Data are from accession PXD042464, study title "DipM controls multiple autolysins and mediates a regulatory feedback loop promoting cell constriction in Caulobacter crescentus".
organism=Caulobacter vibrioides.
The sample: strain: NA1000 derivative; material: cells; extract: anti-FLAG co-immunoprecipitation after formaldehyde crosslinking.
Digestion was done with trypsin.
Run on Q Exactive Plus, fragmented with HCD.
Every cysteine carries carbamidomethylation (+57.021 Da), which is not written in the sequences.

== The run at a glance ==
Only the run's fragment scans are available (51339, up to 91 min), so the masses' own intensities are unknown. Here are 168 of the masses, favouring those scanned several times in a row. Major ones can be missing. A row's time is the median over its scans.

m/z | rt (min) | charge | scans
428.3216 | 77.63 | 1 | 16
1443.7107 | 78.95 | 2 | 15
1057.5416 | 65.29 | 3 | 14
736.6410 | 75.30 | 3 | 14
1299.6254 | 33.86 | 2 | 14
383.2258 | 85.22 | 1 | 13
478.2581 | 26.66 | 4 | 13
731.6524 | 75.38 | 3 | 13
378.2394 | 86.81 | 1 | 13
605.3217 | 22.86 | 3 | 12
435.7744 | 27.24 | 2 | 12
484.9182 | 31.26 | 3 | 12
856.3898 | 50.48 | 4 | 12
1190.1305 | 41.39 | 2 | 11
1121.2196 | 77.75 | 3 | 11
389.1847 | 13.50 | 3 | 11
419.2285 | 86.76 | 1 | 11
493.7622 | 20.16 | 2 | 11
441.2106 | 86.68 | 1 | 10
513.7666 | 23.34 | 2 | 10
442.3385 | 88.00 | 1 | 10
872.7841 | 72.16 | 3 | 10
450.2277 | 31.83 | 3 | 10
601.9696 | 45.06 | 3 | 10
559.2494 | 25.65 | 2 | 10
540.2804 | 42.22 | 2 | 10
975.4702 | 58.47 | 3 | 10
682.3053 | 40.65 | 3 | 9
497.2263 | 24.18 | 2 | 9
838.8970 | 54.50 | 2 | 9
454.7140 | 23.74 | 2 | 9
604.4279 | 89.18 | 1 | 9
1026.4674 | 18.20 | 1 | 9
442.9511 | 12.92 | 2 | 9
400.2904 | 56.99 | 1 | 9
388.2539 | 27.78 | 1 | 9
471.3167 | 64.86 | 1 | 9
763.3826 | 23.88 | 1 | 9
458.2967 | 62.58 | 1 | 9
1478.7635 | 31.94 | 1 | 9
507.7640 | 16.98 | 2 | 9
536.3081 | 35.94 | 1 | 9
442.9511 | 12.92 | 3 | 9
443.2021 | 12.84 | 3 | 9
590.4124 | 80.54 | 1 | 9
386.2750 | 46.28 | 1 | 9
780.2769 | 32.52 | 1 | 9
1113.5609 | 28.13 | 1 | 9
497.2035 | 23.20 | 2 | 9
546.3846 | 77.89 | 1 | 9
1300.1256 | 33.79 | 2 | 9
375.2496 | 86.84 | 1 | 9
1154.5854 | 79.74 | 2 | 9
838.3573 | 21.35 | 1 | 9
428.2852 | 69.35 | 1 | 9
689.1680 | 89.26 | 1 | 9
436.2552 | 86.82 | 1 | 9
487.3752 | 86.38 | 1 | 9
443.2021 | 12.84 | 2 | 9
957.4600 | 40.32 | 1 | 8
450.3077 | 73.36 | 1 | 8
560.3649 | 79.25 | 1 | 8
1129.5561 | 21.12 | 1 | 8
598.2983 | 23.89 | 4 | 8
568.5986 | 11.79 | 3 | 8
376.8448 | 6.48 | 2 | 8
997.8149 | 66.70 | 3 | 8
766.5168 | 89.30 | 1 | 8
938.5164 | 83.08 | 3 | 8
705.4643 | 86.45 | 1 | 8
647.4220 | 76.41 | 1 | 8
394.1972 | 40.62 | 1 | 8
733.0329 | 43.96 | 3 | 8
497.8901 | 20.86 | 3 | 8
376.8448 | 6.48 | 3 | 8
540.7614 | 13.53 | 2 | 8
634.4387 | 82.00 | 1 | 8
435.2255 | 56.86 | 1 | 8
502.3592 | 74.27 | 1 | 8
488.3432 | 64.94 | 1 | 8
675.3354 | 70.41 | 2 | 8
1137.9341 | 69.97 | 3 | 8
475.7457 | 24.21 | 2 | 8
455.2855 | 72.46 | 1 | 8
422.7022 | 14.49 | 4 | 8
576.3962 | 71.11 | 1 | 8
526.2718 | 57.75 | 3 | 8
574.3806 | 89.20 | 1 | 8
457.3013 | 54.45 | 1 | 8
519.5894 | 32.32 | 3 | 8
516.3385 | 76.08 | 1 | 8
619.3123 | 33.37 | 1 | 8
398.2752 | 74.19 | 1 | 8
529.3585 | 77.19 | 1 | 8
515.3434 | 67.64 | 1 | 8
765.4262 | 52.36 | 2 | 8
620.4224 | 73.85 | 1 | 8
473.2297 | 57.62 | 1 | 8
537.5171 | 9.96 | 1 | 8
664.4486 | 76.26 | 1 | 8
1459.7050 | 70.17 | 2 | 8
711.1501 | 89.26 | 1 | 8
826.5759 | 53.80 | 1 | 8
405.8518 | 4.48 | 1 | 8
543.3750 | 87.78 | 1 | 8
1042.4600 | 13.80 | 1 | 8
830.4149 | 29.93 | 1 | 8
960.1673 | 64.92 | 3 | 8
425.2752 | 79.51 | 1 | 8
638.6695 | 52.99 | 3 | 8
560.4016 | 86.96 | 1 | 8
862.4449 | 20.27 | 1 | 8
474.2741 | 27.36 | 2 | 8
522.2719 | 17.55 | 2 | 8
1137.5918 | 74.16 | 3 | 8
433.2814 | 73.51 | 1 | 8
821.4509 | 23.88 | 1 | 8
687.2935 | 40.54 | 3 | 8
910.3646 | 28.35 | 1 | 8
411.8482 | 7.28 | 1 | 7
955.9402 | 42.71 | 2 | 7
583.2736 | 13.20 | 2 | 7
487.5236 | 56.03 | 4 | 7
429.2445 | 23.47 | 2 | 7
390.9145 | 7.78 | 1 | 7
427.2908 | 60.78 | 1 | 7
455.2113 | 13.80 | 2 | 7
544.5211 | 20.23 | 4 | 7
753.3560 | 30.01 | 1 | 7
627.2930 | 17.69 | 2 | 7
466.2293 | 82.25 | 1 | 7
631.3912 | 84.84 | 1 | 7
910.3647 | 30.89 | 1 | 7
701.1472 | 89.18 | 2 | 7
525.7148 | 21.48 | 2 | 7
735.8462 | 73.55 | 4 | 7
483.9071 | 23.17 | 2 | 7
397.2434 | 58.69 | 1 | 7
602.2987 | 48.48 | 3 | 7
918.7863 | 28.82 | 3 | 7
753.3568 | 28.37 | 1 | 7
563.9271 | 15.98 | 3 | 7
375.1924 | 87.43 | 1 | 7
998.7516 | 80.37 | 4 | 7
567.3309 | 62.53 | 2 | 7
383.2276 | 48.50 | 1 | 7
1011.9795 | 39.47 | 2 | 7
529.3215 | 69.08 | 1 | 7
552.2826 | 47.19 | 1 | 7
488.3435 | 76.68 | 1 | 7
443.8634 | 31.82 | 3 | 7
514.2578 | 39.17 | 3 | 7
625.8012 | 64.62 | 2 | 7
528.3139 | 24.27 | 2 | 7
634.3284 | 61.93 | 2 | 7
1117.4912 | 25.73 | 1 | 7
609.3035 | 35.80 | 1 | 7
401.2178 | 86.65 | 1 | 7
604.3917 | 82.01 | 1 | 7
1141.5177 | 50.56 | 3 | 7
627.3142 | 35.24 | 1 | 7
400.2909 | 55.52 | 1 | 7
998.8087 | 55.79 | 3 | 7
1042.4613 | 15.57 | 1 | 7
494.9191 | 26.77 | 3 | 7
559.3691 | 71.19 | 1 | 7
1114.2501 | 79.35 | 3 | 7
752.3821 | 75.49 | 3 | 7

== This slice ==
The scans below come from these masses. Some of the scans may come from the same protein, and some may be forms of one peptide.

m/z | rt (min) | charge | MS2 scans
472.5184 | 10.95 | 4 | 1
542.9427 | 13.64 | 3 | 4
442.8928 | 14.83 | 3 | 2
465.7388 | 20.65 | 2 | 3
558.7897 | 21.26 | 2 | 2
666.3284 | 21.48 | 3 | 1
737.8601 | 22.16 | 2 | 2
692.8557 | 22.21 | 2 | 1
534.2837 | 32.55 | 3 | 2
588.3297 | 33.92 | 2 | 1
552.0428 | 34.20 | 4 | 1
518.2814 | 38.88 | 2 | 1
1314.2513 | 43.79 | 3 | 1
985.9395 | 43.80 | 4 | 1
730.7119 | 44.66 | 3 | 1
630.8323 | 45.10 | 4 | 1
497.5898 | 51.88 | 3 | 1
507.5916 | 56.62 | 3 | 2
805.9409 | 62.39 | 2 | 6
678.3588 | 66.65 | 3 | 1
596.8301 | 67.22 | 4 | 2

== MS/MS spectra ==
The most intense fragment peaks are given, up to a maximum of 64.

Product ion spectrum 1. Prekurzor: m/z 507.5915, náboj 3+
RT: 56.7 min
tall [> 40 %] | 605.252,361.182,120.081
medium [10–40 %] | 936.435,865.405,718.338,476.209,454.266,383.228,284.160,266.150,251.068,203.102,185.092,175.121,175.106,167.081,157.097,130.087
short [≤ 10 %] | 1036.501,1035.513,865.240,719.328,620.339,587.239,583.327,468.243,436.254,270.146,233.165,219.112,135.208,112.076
Ion assignments: [(175.121, "y1 +R"), (361.182, "y3 +GE"), (476.209, "y4 +D"), (605.252, "y5 +E"), (718.338, "y6 +L"), (865.405, "y7 +F"), (936.435, "y8 +A"), (1035.513, "y9 +V"), (203.102, "b2 +TT"), (587.239, "y5-H2O"), (185.092, "b2-H2O"), (468.243, "b5-H2O"), (175.106, "a2"), (219.112, "AF internal"), (266.150, "PSV-H2O internal"), (284.160, "PSV internal"), (383.228, "PSVV internal"), (454.266, "PSVVA internal"), (120.081, "imm(F)")]
Peptide candidates: {"TTPSVVAFLEDGER": "99%"}

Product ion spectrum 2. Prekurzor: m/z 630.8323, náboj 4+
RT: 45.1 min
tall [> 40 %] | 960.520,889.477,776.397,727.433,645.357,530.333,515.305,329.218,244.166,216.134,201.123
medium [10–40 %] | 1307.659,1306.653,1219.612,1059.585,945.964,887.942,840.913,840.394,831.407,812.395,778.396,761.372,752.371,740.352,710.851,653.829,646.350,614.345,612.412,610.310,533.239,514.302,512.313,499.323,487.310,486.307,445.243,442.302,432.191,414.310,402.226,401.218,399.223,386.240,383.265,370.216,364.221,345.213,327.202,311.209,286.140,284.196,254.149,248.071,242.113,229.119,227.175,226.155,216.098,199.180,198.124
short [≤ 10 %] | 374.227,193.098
Ion assignments: [(244.166, "y2 +PK"), (345.213, "y3 +T"), (530.333, "y5 +GK"), (645.357, "y6 +D"), (776.397, "y7 +M"), (889.477, "y8 +I"), (445.243, "y8(2+)"), (960.520, "y9 +A"), (1059.585, "y10 +V"), (1219.612, "y11 +C"), (610.310, "y11(2+)"), (1306.653, "y12 +S"), (653.829, "y12(2+)"), (710.851, "y13(2+) +N"), (761.372, "y14(2+) +T"), (216.134, "b2 +SK"), (329.218, "b3 +I"), (442.302, "b4 +I"), (499.323, "b5 +G"), (612.412, "b6 +I"), (727.433, "b7 +D"), (364.221, "b7(2+)"), (226.155, "y2-H2O"), (327.202, "y3-H2O"), (752.371, "y14-H2O(2+)"), (831.407, "y16-H2O(2+)"), (887.942, "y17-H2O(2+)"), (198.124, "b2-H2O"), (311.209, "b3-H2O"), (414.310, "a4"), (199.180, "II-CO internal"), (201.123, "ID-CO internal"), (216.098, "TN internal"), (227.175, "II internal"), (229.119, "ID internal"), (248.071, "SC internal"), (284.196, "IIG internal"), (286.140, "GID internal"), (399.223, "IGID internal"), (432.191, "MDGK internal"), (1307.659, "y12 iso1")]
Peptide candidates: {"SKIIGIDLGTTNSCVAIMDGKTPK via the M+1 peak": "75%", "SKIIGIDLGTTN(+0.98)SCVAIMDGKTPK": "15%"}

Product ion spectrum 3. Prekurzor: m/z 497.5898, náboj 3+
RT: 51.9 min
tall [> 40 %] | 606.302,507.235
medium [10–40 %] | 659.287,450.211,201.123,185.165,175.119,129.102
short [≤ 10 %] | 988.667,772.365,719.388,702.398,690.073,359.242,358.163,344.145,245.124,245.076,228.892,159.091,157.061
Ion assignments: [(175.119, "y1 +R"), (450.211, "y4 +GMS"), (507.235, "y5 +G"), (606.302, "y6 +V"), (719.388, "y7 +L"), (659.287, "b6"), (772.365, "b7 +I"), (245.124, "y2-NH3"), (245.076, "DE internal"), (344.145, "DID internal")]
Peptide candidates: {"SDIDEVILVGGMSR": "90%"}

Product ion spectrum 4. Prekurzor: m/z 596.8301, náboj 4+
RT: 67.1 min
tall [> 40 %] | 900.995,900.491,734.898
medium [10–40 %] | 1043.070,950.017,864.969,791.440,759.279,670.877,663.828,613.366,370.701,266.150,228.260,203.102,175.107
Ion assignments: [(734.898, "y13(2+)"), (791.440, "y14(2+) +L"), (900.491, "y16(2+) +AF"), (950.017, "y17(2+) +V"), (1043.070, "y19(2+) +SV"), (203.102, "b2 +TT"), (864.969, "b16(2+)"), (175.107, "a2"), (900.995, "y16(2+) iso1")]
Peptide candidates: {"TTPSVVAFLEDGERLIGQPAKR": "90%"}

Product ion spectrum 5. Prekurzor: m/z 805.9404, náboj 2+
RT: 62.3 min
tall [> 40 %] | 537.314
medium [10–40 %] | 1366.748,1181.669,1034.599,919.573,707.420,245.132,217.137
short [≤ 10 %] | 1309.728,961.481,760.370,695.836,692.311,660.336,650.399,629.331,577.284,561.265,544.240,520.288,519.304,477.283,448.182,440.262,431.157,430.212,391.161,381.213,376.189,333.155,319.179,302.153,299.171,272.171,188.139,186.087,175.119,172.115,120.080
Ion assignments: [(175.119, "y1 +R"), (272.171, "y2 +P"), (440.262, "y4 +PA"), (537.314, "y5 +P"), (650.399, "y6 +I"), (707.420, "y7 +G"), (919.573, "y9 +LV"), (1034.599, "y10 +D"), (1181.669, "y11 +F"), (1309.728, "y12 +Q"), (1366.748, "y13 +G"), (245.132, "b2 +ML"), (302.153, "b3 +G"), (430.212, "b4 +Q"), (577.284, "b5 +F"), (692.311, "b6 +D"), (961.481, "b9 +LVG"), (520.288, "y5-NH3"), (217.137, "a2"), (186.087, "GQ internal"), (299.171, "LGQ internal"), (333.155, "GQF internal"), (376.189, "FDL internal"), (391.161, "QFD internal"), (448.182, "GQFD internal"), (120.080, "imm(F)")]
Peptide candidates: {"MLGQFDLVGIPPAPR": "99%"}

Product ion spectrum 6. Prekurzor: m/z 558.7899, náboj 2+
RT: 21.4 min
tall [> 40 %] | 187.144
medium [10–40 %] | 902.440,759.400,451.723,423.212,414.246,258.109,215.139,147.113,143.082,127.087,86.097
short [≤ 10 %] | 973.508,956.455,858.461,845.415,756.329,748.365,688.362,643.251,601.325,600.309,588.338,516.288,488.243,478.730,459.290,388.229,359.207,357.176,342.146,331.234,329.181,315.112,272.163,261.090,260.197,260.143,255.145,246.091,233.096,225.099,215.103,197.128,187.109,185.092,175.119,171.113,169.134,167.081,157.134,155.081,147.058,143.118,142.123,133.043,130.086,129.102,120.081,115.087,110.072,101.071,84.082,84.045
Ion assignments: [(147.113, "y1 +K"), (260.197, "y2 +L"), (331.234, "y3 +A"), (459.290, "y4 +Q"), (588.338, "y5 +E"), (748.365, "y6 +C"), (845.415, "y7 +P"), (423.212, "y7(2+)"), (902.440, "y8 +G"), (451.723, "y8(2+)"), (215.139, "b2 +TI"), (272.163, "b3 +G"), (129.102, "y1-H2O"), (130.086, "y1-NH3"), (197.128, "b2-H2O"), (187.144, "a2"), (127.087, "GP-CO internal"), (143.118, "IG-CO internal"), (155.081, "GP internal"), (171.113, "IG internal"), (258.109, "EQ internal"), (315.112, "GPC internal"), (84.045, "imm(E-H2O)"), (84.082, "imm(K-NH3)"), (86.097, "imm(L/I)"), (101.071, "imm(Q)"), (133.043, "imm(C(cam))")]
Peptide candidates: {"TIGPCEQALK": "99%"}

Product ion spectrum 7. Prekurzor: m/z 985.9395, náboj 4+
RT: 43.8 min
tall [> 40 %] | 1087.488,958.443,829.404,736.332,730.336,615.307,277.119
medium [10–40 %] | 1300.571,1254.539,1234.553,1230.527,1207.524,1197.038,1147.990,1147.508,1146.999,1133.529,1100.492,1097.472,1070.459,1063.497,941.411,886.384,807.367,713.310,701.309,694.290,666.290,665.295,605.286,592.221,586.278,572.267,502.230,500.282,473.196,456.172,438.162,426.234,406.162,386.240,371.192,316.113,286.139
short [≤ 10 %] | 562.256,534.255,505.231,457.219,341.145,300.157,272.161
Ion assignments: [(386.240, "y4"), (500.282, "y5 +N"), (615.307, "y6 +D"), (730.336, "y7 +D"), (829.404, "y8 +V"), (958.443, "y9 +E"), (1087.488, "y10 +E"), (1234.553, "y11 +F"), (300.157, "b3 +LGE"), (371.192, "b4 +A"), (502.230, "b5 +M"), (665.295, "b6 +Y"), (736.332, "b7 +A"), (807.367, "b8 +A"), (1063.497, "b10 +QQ"), (1207.524, "b12 +GS"), (1097.472, "b23(2+)"), (1146.999, "b24(2+) +V"), (713.310, "y7-NH3"), (941.411, "y9-NH3"), (1070.459, "y10-NH3"), (1230.527, "y24-NH3(2+)"), (272.161, "a3"), (277.119, "EF internal"), (286.139, "VDA internal"), (316.113, "DAE internal"), (406.162, "EFE internal"), (473.196, "DDNK internal"), (505.231, "FEEV internal"), (1147.508, "b24(2+) iso1")]
Peptide candidates: {"LGEAMYAAQQGSAEGGDAKADDGVVDAEFEEVDDNKPAA": "90%"}

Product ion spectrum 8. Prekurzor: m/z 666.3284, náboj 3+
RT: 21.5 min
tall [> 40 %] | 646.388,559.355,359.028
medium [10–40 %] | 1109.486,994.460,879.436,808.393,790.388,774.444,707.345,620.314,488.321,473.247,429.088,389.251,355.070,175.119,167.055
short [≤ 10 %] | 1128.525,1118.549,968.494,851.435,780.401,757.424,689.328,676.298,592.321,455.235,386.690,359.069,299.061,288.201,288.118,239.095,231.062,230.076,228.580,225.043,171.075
Ion assignments: [(175.119, "y1 +R"), (288.201, "y2 +I"), (389.251, "y3 +T"), (488.321, "y4 +V"), (559.355, "y5 +A"), (646.388, "y6 +S"), (774.444, "y7 +Q"), (1118.549, "y10 +DDN"), (689.328, "y13(2+) +STA"), (473.247, "b4"), (620.314, "b5 +F"), (707.345, "b6 +S"), (808.393, "b7 +T"), (879.436, "b8 +A"), (994.460, "b9 +D"), (1109.486, "b10 +D"), (676.298, "b12(2+) +NQ"), (757.424, "y7-NH3"), (455.235, "b4-H2O"), (790.388, "b7-H2O"), (592.321, "a5"), (780.401, "a7"), (851.435, "a8"), (230.076, "DN internal"), (231.062, "DD internal"), (288.118, "TAD internal")]
Peptide candidates: {"RSQTFSTADDNQSAVTIR": "99%"}

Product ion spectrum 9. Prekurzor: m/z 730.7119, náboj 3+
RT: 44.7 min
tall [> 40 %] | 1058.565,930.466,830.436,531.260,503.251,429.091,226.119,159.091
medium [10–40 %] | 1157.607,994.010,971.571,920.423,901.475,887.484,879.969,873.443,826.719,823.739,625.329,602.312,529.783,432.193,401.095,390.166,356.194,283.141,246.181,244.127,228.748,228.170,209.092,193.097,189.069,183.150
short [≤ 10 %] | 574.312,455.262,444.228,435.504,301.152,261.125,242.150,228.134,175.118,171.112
Ion assignments: [(246.181, "y2 +VK"), (873.443, "y8"), (930.466, "y9 +G"), (1058.565, "y10 +K"), (529.783, "y10(2+)"), (830.436, "y15(2+)"), (879.969, "y16(2+) +V"), (244.127, "b2 +DK"), (301.152, "b3 +G"), (432.193, "b4 +M"), (531.260, "b5 +V"), (920.423, "b8 +PYE"), (228.170, "y2-H2O"), (226.119, "b2-H2O"), (283.141, "b3-H2O"), (189.069, "GM internal"), (261.125, "PY internal"), (390.166, "PYE internal"), (503.251, "PYEI internal"), (159.091, "imm(W)")]
Peptide candidates: {"DKGMVPYEIVKGPTGDAWVK": "90%"}

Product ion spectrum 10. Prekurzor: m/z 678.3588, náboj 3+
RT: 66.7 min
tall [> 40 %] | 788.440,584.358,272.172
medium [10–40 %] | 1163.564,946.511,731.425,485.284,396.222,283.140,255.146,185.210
Ion assignments: [(272.172, "y2 +PR"), (485.284, "y4 +NV"), (584.358, "y5 +V"), (731.425, "y6 +F"), (788.440, "y7 +G"), (946.511, "y9 +SA"), (1163.564, "y11 +GC"), (255.146, "y2-NH3"), (283.140, "PGGA internal"), (396.222, "PGGAL internal")]
Peptide candidates: {"LTFPGGALIGCSAGFVNVPR": "90%"}

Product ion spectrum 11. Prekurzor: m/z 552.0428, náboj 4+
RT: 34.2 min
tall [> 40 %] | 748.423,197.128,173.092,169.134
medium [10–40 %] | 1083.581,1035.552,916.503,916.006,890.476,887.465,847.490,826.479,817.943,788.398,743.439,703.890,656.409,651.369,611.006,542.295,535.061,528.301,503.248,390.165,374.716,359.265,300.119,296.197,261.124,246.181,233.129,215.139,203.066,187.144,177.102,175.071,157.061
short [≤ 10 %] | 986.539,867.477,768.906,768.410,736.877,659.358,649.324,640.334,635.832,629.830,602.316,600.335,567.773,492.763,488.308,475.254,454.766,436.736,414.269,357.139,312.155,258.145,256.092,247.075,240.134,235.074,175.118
Ion assignments: [(246.181, "y2 +VK"), (359.265, "y3 +I"), (488.308, "y4 +E"), (651.369, "y5 +Y"), (748.423, "y6 +P"), (374.716, "y6(2+)"), (847.490, "y7 +V"), (1035.552, "y9 +GM"), (703.890, "y12(2+) +KDK"), (768.410, "y13(2+) +E"), (817.943, "y14(2+) +V"), (867.477, "y15(2+) +V"), (916.006, "y16(2+) +P"), (611.006, "y16(3+)"), (173.092, "b2 +TA"), (357.139, "b4-H2O"), (296.197, "PVV internal"), (300.119, "SDP internal"), (312.155, "DPV internal"), (390.165, "PYE internal"), (503.248, "PYEI internal"), (602.316, "PYEIV internal"), (768.906, "y13(2+) iso1"), (916.503, "y16(2+) iso1")]
Peptide candidates: {"TASDPVVEKDKGMVPYEIVK": "99%"}

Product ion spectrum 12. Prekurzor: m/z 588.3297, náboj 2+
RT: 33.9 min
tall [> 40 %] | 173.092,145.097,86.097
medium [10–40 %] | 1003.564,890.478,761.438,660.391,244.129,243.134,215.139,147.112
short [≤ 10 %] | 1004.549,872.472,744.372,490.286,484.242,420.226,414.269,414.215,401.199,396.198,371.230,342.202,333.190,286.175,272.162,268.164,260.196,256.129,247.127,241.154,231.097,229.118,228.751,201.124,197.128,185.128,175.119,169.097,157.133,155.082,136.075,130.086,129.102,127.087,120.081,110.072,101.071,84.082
Ion assignments: [(147.112, "y1 +K"), (260.196, "y2 +L"), (490.286, "y4 +TE"), (660.391, "y6 +GI"), (761.438, "y7 +T"), (890.478, "y8 +E"), (1003.564, "y9 +I"), (173.092, "b2 +TA"), (286.175, "b3 +I"), (129.102, "y1-H2O"), (130.086, "y1-NH3"), (371.230, "y3-H2O"), (872.472, "y8-H2O"), (155.082, "b2-H2O"), (268.164, "b3-H2O"), (145.097, "a2"), (157.133, "AI-CO internal"), (185.128, "AI internal"), (197.128, "IT-H2O internal"), (215.139, "IT internal"), (231.097, "ET internal"), (243.134, "IE internal"), (272.162, "TGI internal"), (401.199, "IETG internal"), (84.082, "imm(K-NH3)"), (86.097, "imm(L/I)")]
Peptide candidates: {"TAIETGITELK": "99%"}

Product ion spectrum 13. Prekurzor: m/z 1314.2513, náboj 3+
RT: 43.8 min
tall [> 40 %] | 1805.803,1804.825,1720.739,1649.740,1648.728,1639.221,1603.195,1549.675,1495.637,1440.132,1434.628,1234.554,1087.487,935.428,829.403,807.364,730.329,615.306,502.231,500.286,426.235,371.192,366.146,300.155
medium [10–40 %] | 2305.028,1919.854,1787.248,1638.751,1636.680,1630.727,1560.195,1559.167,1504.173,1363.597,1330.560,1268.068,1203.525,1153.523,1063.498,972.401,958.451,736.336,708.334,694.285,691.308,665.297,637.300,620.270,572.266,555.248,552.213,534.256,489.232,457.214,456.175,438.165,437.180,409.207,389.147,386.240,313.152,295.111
Same neutral mass as scan 7, in a different charge state and at about the same time. The peaks in common include that scan's y4, y5, y6, y7, y8, y9, y10 and y11.
Ion assignments: [(386.240, "y4"), (500.286, "y5 +N"), (615.306, "y6 +D"), (730.329, "y7 +D"), (829.403, "y8 +V"), (958.451, "y9 +E"), (1087.487, "y10 +E"), (1234.554, "y11 +F"), (1363.597, "y12 +E"), (1434.628, "y13 +A"), (1549.675, "y14 +D"), (1648.728, "y15 +V"), (1804.825, "y17 +GV"), (1919.854, "y18 +D"), (2305.028, "y22"), (1603.195, "y32(2+)"), (1638.751, "y33(2+) +A"), (300.155, "b3 +LGE"), (371.192, "b4 +A"), (502.231, "b5 +M"), (665.297, "b6 +Y"), (736.336, "b7 +A"), (807.364, "b8 +A"), (935.428, "b9 +Q"), (1063.498, "b10 +Q"), (1636.680, "b17"), (1630.727, "y15-H2O"), (1559.167, "y31-NH3(2+)"), (637.300, "a6"), (708.334, "a7"), (295.111, "MY internal"), (366.146, "AMY internal"), (389.147, "GEAM internal"), (1649.740, "y15 iso1")]
Peptide candidates: {"LGEAMYAAQQGSAEGGDAKADDGVVDAEFEEVDDNKPAA": "99%"}

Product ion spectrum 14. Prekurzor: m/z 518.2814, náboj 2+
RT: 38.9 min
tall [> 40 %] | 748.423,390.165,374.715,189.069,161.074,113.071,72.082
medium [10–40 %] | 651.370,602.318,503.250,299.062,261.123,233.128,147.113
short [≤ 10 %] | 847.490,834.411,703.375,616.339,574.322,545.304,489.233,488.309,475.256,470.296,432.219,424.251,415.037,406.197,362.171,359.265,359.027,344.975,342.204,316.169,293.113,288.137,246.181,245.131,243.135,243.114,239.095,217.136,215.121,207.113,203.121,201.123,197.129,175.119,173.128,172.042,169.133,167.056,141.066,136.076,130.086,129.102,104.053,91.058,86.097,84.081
Compared with scan 11, the neutral mass is about 1169.59 Da lighter. Shared peaks include that scan's y2, y3, y4, y5, y6, y6(2+) and y7.
Ion assignments: [(147.113, "y1 +K"), (246.181, "y2 +V"), (359.265, "y3 +I"), (488.309, "y4 +E"), (651.370, "y5 +Y"), (748.423, "y6 +P"), (374.715, "y6(2+)"), (847.490, "y7 +V"), (424.251, "y7(2+)"), (189.069, "b2 +GM"), (288.137, "b3 +V"), (129.102, "y1-H2O"), (130.086, "y1-NH3"), (470.296, "y4-H2O"), (161.074, "a2"), (169.133, "VP-CO internal"), (197.129, "VP internal"), (233.128, "PY-CO internal"), (243.135, "EI internal"), (261.123, "PY internal"), (293.113, "YE internal"), (342.204, "EIV internal"), (390.165, "PYE internal"), (406.197, "YEI internal"), (489.233, "VPYE internal"), (503.250, "PYEI internal"), (602.318, "PYEIV internal"), (72.082, "imm(V)"), (84.081, "imm(K-NH3)"), (86.097, "imm(L/I)"), (104.053, "imm(M)"), (136.076, "imm(Y)")]
Peptide candidates: {"GMVPYEIVK": "99%"}

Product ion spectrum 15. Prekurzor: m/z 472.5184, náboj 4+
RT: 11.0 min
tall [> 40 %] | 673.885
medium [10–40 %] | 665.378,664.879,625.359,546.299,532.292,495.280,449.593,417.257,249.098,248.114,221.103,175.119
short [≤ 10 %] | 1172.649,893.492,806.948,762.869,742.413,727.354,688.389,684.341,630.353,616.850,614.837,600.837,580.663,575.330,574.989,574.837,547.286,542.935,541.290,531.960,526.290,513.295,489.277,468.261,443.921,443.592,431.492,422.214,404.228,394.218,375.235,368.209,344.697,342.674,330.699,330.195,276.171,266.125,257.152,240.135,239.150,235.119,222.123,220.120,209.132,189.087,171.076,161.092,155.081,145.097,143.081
Ion assignments: [(175.119, "y1 +R"), (417.257, "y4 +GGK"), (209.132, "y4(2+)"), (546.299, "y5 +E"), (330.195, "y6(2+) +L"), (893.492, "y8 +PH"), (574.837, "y10(2+) +VR"), (625.359, "y11(2+) +T"), (673.885, "y12(2+) +P"), (449.593, "y12(3+)"), (742.413, "y13(2+) +H"), (495.280, "y13(3+)"), (580.663, "y15(3+) +KQ"), (276.171, "b2 +FK"), (404.228, "b3 +Q"), (541.290, "b4 +H"), (614.837, "b10(2+)"), (616.850, "y11-NH3(2+)"), (664.879, "y12-H2O(2+)"), (665.378, "y12-NH3(2+)"), (513.295, "a4"), (468.261, "precursor-NH3(4+)"), (235.119, "HP internal"), (266.125, "QH internal"), (394.218, "KQH internal"), (688.389, "PTVRPH internal")]
Peptide candidates: {"FKQHPTVRPHLEGGKR": "99%"}

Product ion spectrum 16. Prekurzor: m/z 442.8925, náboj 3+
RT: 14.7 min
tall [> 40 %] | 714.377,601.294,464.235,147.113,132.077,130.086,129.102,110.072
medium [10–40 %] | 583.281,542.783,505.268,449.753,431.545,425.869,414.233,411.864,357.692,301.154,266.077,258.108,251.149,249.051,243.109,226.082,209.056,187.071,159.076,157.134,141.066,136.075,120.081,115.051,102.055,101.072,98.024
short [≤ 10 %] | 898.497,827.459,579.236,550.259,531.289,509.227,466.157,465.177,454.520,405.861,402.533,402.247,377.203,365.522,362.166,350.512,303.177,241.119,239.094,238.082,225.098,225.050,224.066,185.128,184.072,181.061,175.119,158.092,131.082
Ion assignments: [(147.113, "y1 +K"), (377.203, "y3 +TE"), (464.235, "y4 +S"), (601.294, "y5 +H"), (301.154, "y5(2+)"), (714.377, "y6 +L"), (357.692, "y6(2+)"), (827.459, "y7 +I"), (414.233, "y7(2+)"), (898.497, "y8 +A"), (449.753, "y8(2+)"), (542.783, "y10(2+) +GE"), (243.109, "b2 +NQ"), (129.102, "y1-H2O"), (130.086, "y1-NH3"), (583.281, "y5-H2O"), (505.268, "y9-H2O(2+)"), (225.098, "b2-H2O"), (226.082, "b2-NH3"), (157.134, "AI-CO internal"), (159.076, "GE-CO internal"), (185.128, "AI internal"), (187.071, "GE internal"), (251.149, "LH internal"), (258.108, "GEA internal"), (101.072, "imm(Q)"), (102.055, "imm(E)"), (110.072, "imm(H)")]
Peptide candidates: {"NQGEAILHSTEK": "99%"}

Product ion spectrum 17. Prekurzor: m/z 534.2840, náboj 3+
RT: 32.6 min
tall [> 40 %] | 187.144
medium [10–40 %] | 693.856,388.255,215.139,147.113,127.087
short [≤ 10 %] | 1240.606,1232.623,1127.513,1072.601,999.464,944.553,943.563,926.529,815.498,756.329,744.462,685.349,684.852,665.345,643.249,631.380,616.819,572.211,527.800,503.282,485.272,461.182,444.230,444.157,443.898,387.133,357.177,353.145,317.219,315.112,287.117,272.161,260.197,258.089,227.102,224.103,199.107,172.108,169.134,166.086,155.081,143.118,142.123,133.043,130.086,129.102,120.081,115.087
Against scan 6, the neutral mass is about 484.26 Da heavier. The peaks in common include scan 6's b2, b3, y1 and y2. Shifted by that mass, divided by the ion's charge: that scan's y3 to 815.498 (y8 here), y4 to 943.563 (y9 here), y5 to 1072.601 (y10 here), y6 to 1232.623 (y11 here), y7(2+) to 665.345 (y12(2+) here).
Ion assignments: [(147.113, "y1 +K"), (260.197, "y2 +L"), (317.219, "y3 +G"), (388.255, "y4 +A"), (503.282, "y5 +D"), (631.380, "y6 +K"), (744.462, "y7 +L"), (815.498, "y8 +A"), (943.563, "y9 +Q"), (1072.601, "y10 +E"), (1232.623, "y11 +C"), (616.819, "y11(2+)"), (665.345, "y12(2+) +P"), (443.898, "y12(3+)"), (693.856, "y13(2+) +G"), (215.139, "b2 +TI"), (272.161, "b3 +G"), (129.102, "y1-H2O"), (130.086, "y1-NH3"), (485.272, "y5-H2O"), (926.529, "y9-NH3"), (527.800, "y10-H2O(2+)"), (684.852, "y13-H2O(2+)"), (685.349, "y13-NH3(2+)"), (187.144, "a2"), (127.087, "GP-CO internal"), (155.081, "GP internal"), (258.089, "PC internal"), (315.112, "GPC internal"), (357.177, "DAGL internal"), (387.133, "PCE internal"), (444.157, "GPCE internal"), (133.043, "imm(C(cam))"), (444.230, "y12(3+) iso1")]
Peptide candidates: {"TIGPCEQALKDAGLK": "99%"}

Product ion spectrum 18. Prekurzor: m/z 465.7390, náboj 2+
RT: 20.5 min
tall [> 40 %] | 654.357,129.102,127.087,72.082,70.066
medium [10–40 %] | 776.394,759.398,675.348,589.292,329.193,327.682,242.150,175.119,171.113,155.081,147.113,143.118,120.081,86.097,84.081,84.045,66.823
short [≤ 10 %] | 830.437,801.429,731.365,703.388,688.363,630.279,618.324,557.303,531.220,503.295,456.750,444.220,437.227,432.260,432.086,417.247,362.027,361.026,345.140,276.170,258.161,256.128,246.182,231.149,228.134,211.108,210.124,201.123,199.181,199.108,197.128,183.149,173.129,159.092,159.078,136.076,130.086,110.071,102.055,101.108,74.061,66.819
Ion assignments: [(147.113, "y1 +K"), (246.182, "y2 +V"), (432.260, "y3 +W"), (503.295, "y4 +A"), (618.324, "y5 +D"), (675.348, "y6 +G"), (776.394, "y7 +T"), (437.227, "y8(2+) +P"), (155.081, "b2 +GP"), (256.128, "b3 +T"), (129.102, "y1-H2O"), (130.086, "y1-NH3"), (127.087, "a2"), (228.134, "a3"), (345.140, "TGDA internal"), (70.066, "imm(P)"), (72.082, "imm(V)"), (74.061, "imm(T)"), (84.081, "imm(K-NH3)"), (101.108, "imm(K)"), (159.092, "imm(W)")]
Peptide candidates: {"GPTGDAWVK": "99%"}
Looks chimeric with: KFPIDGPR, 2+, precursor 465.27. Ions: y1 175.119, b2 276.170, y3 329.193, y4 444.220, y5 557.303, y6 654.357, y7 801.429

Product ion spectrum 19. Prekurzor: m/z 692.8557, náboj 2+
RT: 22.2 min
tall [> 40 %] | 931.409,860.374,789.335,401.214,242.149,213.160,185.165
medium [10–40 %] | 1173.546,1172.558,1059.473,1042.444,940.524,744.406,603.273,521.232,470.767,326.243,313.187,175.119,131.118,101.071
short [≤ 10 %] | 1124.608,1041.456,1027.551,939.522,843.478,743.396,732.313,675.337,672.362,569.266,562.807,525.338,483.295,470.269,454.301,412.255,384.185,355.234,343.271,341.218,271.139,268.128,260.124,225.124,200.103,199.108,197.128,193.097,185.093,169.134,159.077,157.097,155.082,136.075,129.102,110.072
Ion assignments: [(175.119, "y1 +R"), (401.214, "y3 +PE"), (603.273, "y5 +SD"), (732.313, "y6 +E"), (789.335, "y7 +G"), (860.374, "y8 +A"), (931.409, "y9 +A"), (1059.473, "y10 +Q"), (1172.558, "y11 +I"), (213.160, "b2 +IV"), (326.243, "b3 +I"), (454.301, "b4 +Q"), (525.338, "b5 +A"), (384.185, "y3-NH3"), (1041.456, "y10-H2O"), (1042.444, "y10-NH3"), (521.232, "y10-H2O(2+)"), (185.165, "a2"), (200.103, "QA internal"), (242.149, "IQ internal"), (271.139, "QAA internal"), (313.187, "IQA internal"), (341.218, "VIQ internal"), (412.255, "VIQA internal"), (101.071, "imm(Q)")]
Peptide candidates: {"IVIQAAGESDPER": "99%"}

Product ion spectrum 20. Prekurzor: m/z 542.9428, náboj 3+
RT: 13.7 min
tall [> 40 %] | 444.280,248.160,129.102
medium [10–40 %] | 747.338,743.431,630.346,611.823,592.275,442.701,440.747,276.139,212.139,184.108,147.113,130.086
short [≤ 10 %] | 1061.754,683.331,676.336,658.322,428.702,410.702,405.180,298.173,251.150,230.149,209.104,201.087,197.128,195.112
Ion assignments: [(147.113, "y1 +K"), (248.160, "y2 +T"), (444.280, "y4 +PV"), (630.346, "y6 +GE"), (743.431, "y7 +L"), (440.747, "y8(2+) +H"), (611.823, "y12(2+)"), (676.336, "y13(2+) +E"), (276.139, "b2 +M(+15.99)K"), (405.180, "b3 +E"), (747.338, "b7"), (442.701, "b8(2+) +H"), (592.275, "b11(2+) +LGE"), (129.102, "y1-H2O"), (130.086, "y1-NH3"), (230.149, "y2-H2O"), (212.139, "b2-CH4SO"), (683.331, "b7-CH4SO"), (197.128, "PV internal"), (201.087, "EA internal"), (209.104, "AH internal"), (251.150, "HL internal"), (298.173, "PVT internal")]
Peptide candidates: {"M(+15.99)KEAAEAHLGEPVTK": "99%"}

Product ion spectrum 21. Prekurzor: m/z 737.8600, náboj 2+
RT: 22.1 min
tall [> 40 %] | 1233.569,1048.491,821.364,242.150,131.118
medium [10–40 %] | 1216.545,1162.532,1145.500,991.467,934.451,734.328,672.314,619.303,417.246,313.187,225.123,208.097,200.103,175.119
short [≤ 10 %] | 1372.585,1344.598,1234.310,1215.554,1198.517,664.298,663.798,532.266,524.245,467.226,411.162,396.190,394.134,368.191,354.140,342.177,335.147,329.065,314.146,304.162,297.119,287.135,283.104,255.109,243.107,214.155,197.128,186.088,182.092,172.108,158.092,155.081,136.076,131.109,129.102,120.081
Ion assignments: [(175.119, "y1 +R"), (304.162, "y2 +E"), (417.246, "y3 +I"), (619.303, "y5 +SD"), (734.328, "y6 +D"), (821.364, "y7 +S"), (934.451, "y8 +L"), (991.467, "y9 +G"), (1048.491, "y10 +G"), (1162.532, "y11 +N"), (1233.569, "y12 +A"), (242.150, "b2 +IQ"), (313.187, "b3 +A"), (158.092, "y1-NH3"), (287.135, "y2-NH3"), (1145.500, "y11-NH3"), (1215.554, "y12-H2O"), (1216.545, "y12-NH3"), (1344.598, "y13-NH3"), (672.314, "y13-H2O(2+)"), (225.123, "b2-NH3"), (467.226, "b5-NH3"), (524.245, "b6-NH3"), (214.155, "a2"), (172.108, "QA-CO internal"), (186.088, "AN internal"), (200.103, "QA internal"), (243.107, "ANG internal"), (314.146, "QAN internal"), (342.177, "NGGL internal")]
Peptide candidates: {"IQANGGLSDSDIER": "99%"}

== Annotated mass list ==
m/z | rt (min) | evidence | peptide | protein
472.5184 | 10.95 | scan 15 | FKQHPTVRPHLEGGKR | fzeA
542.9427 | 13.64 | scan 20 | M(+15.99)KEAAEAHLGEPVTK | dnaK
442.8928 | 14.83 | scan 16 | NQGEAILHSTEK | dnaK
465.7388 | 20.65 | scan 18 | GPTGDAWVK | dnaK
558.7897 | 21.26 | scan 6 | TIGPCEQALK | dnaK
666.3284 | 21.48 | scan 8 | RSQTFSTADDNQSAVTIR | dnaK
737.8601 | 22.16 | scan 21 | IQANGGLSDSDIER | dnaK
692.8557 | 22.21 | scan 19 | IVIQAAGESDPER | secD
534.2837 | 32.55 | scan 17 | TIGPCEQALKDAGLK | dnaK
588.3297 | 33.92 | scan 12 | TAIETGITELK | dnaK
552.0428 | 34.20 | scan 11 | TASDPVVEKDKGMVPYEIVK | dnaK
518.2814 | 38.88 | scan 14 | GMVPYEIVK | dnaK
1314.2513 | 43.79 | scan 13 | LGEAMYAAQQGSAEGGDAKADDGVVDAEFEEVDDNKPAA | dnaK
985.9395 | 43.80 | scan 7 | LGEAMYAAQQGSAEGGDAKADDGVVDAEFEEVDDNKPAA | dnaK
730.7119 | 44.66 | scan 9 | DKGMVPYEIVKGPTGDAWVK | dnaK
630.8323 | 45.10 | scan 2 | SKIIGIDLGTTNSCVAIMDGKTPK via the M+1 peak (uncertain) | dnaK
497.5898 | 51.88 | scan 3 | SDIDEVILVGGMSR | dnaK
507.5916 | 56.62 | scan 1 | TTPSVVAFLEDGER | dnaK
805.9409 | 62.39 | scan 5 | MLGQFDLVGIPPAPR | dnaK
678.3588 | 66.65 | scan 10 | LTFPGGALIGCSAGFVNVPR | fzeA
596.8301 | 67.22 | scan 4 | TTPSVVAFLEDGERLIGQPAKR | dnaK

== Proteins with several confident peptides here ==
- Scans 1, 2, 3, 4, 5, 6, 7, 8, 9, 11, 12, 13, 14, 16, 17, 18, 20 and 21: 17 peptides of Chaperone protein DnaK (dnaK, P20442). These scans cover residues 2-25, 35-56, 76-104, 123-137, 311-325, 327-340, 417-434, 448-462, 496-509, 532-543, 558-568 and 593-631 of its 631 residues.
- Scans 10 and 15: 2 peptides of Electron transfer flavoprotein-ubiquinone oxidoreductase (fzeA, A0A0H3C7Z9). These scans cover residues 285-300 and 319-338 of its 558 residues.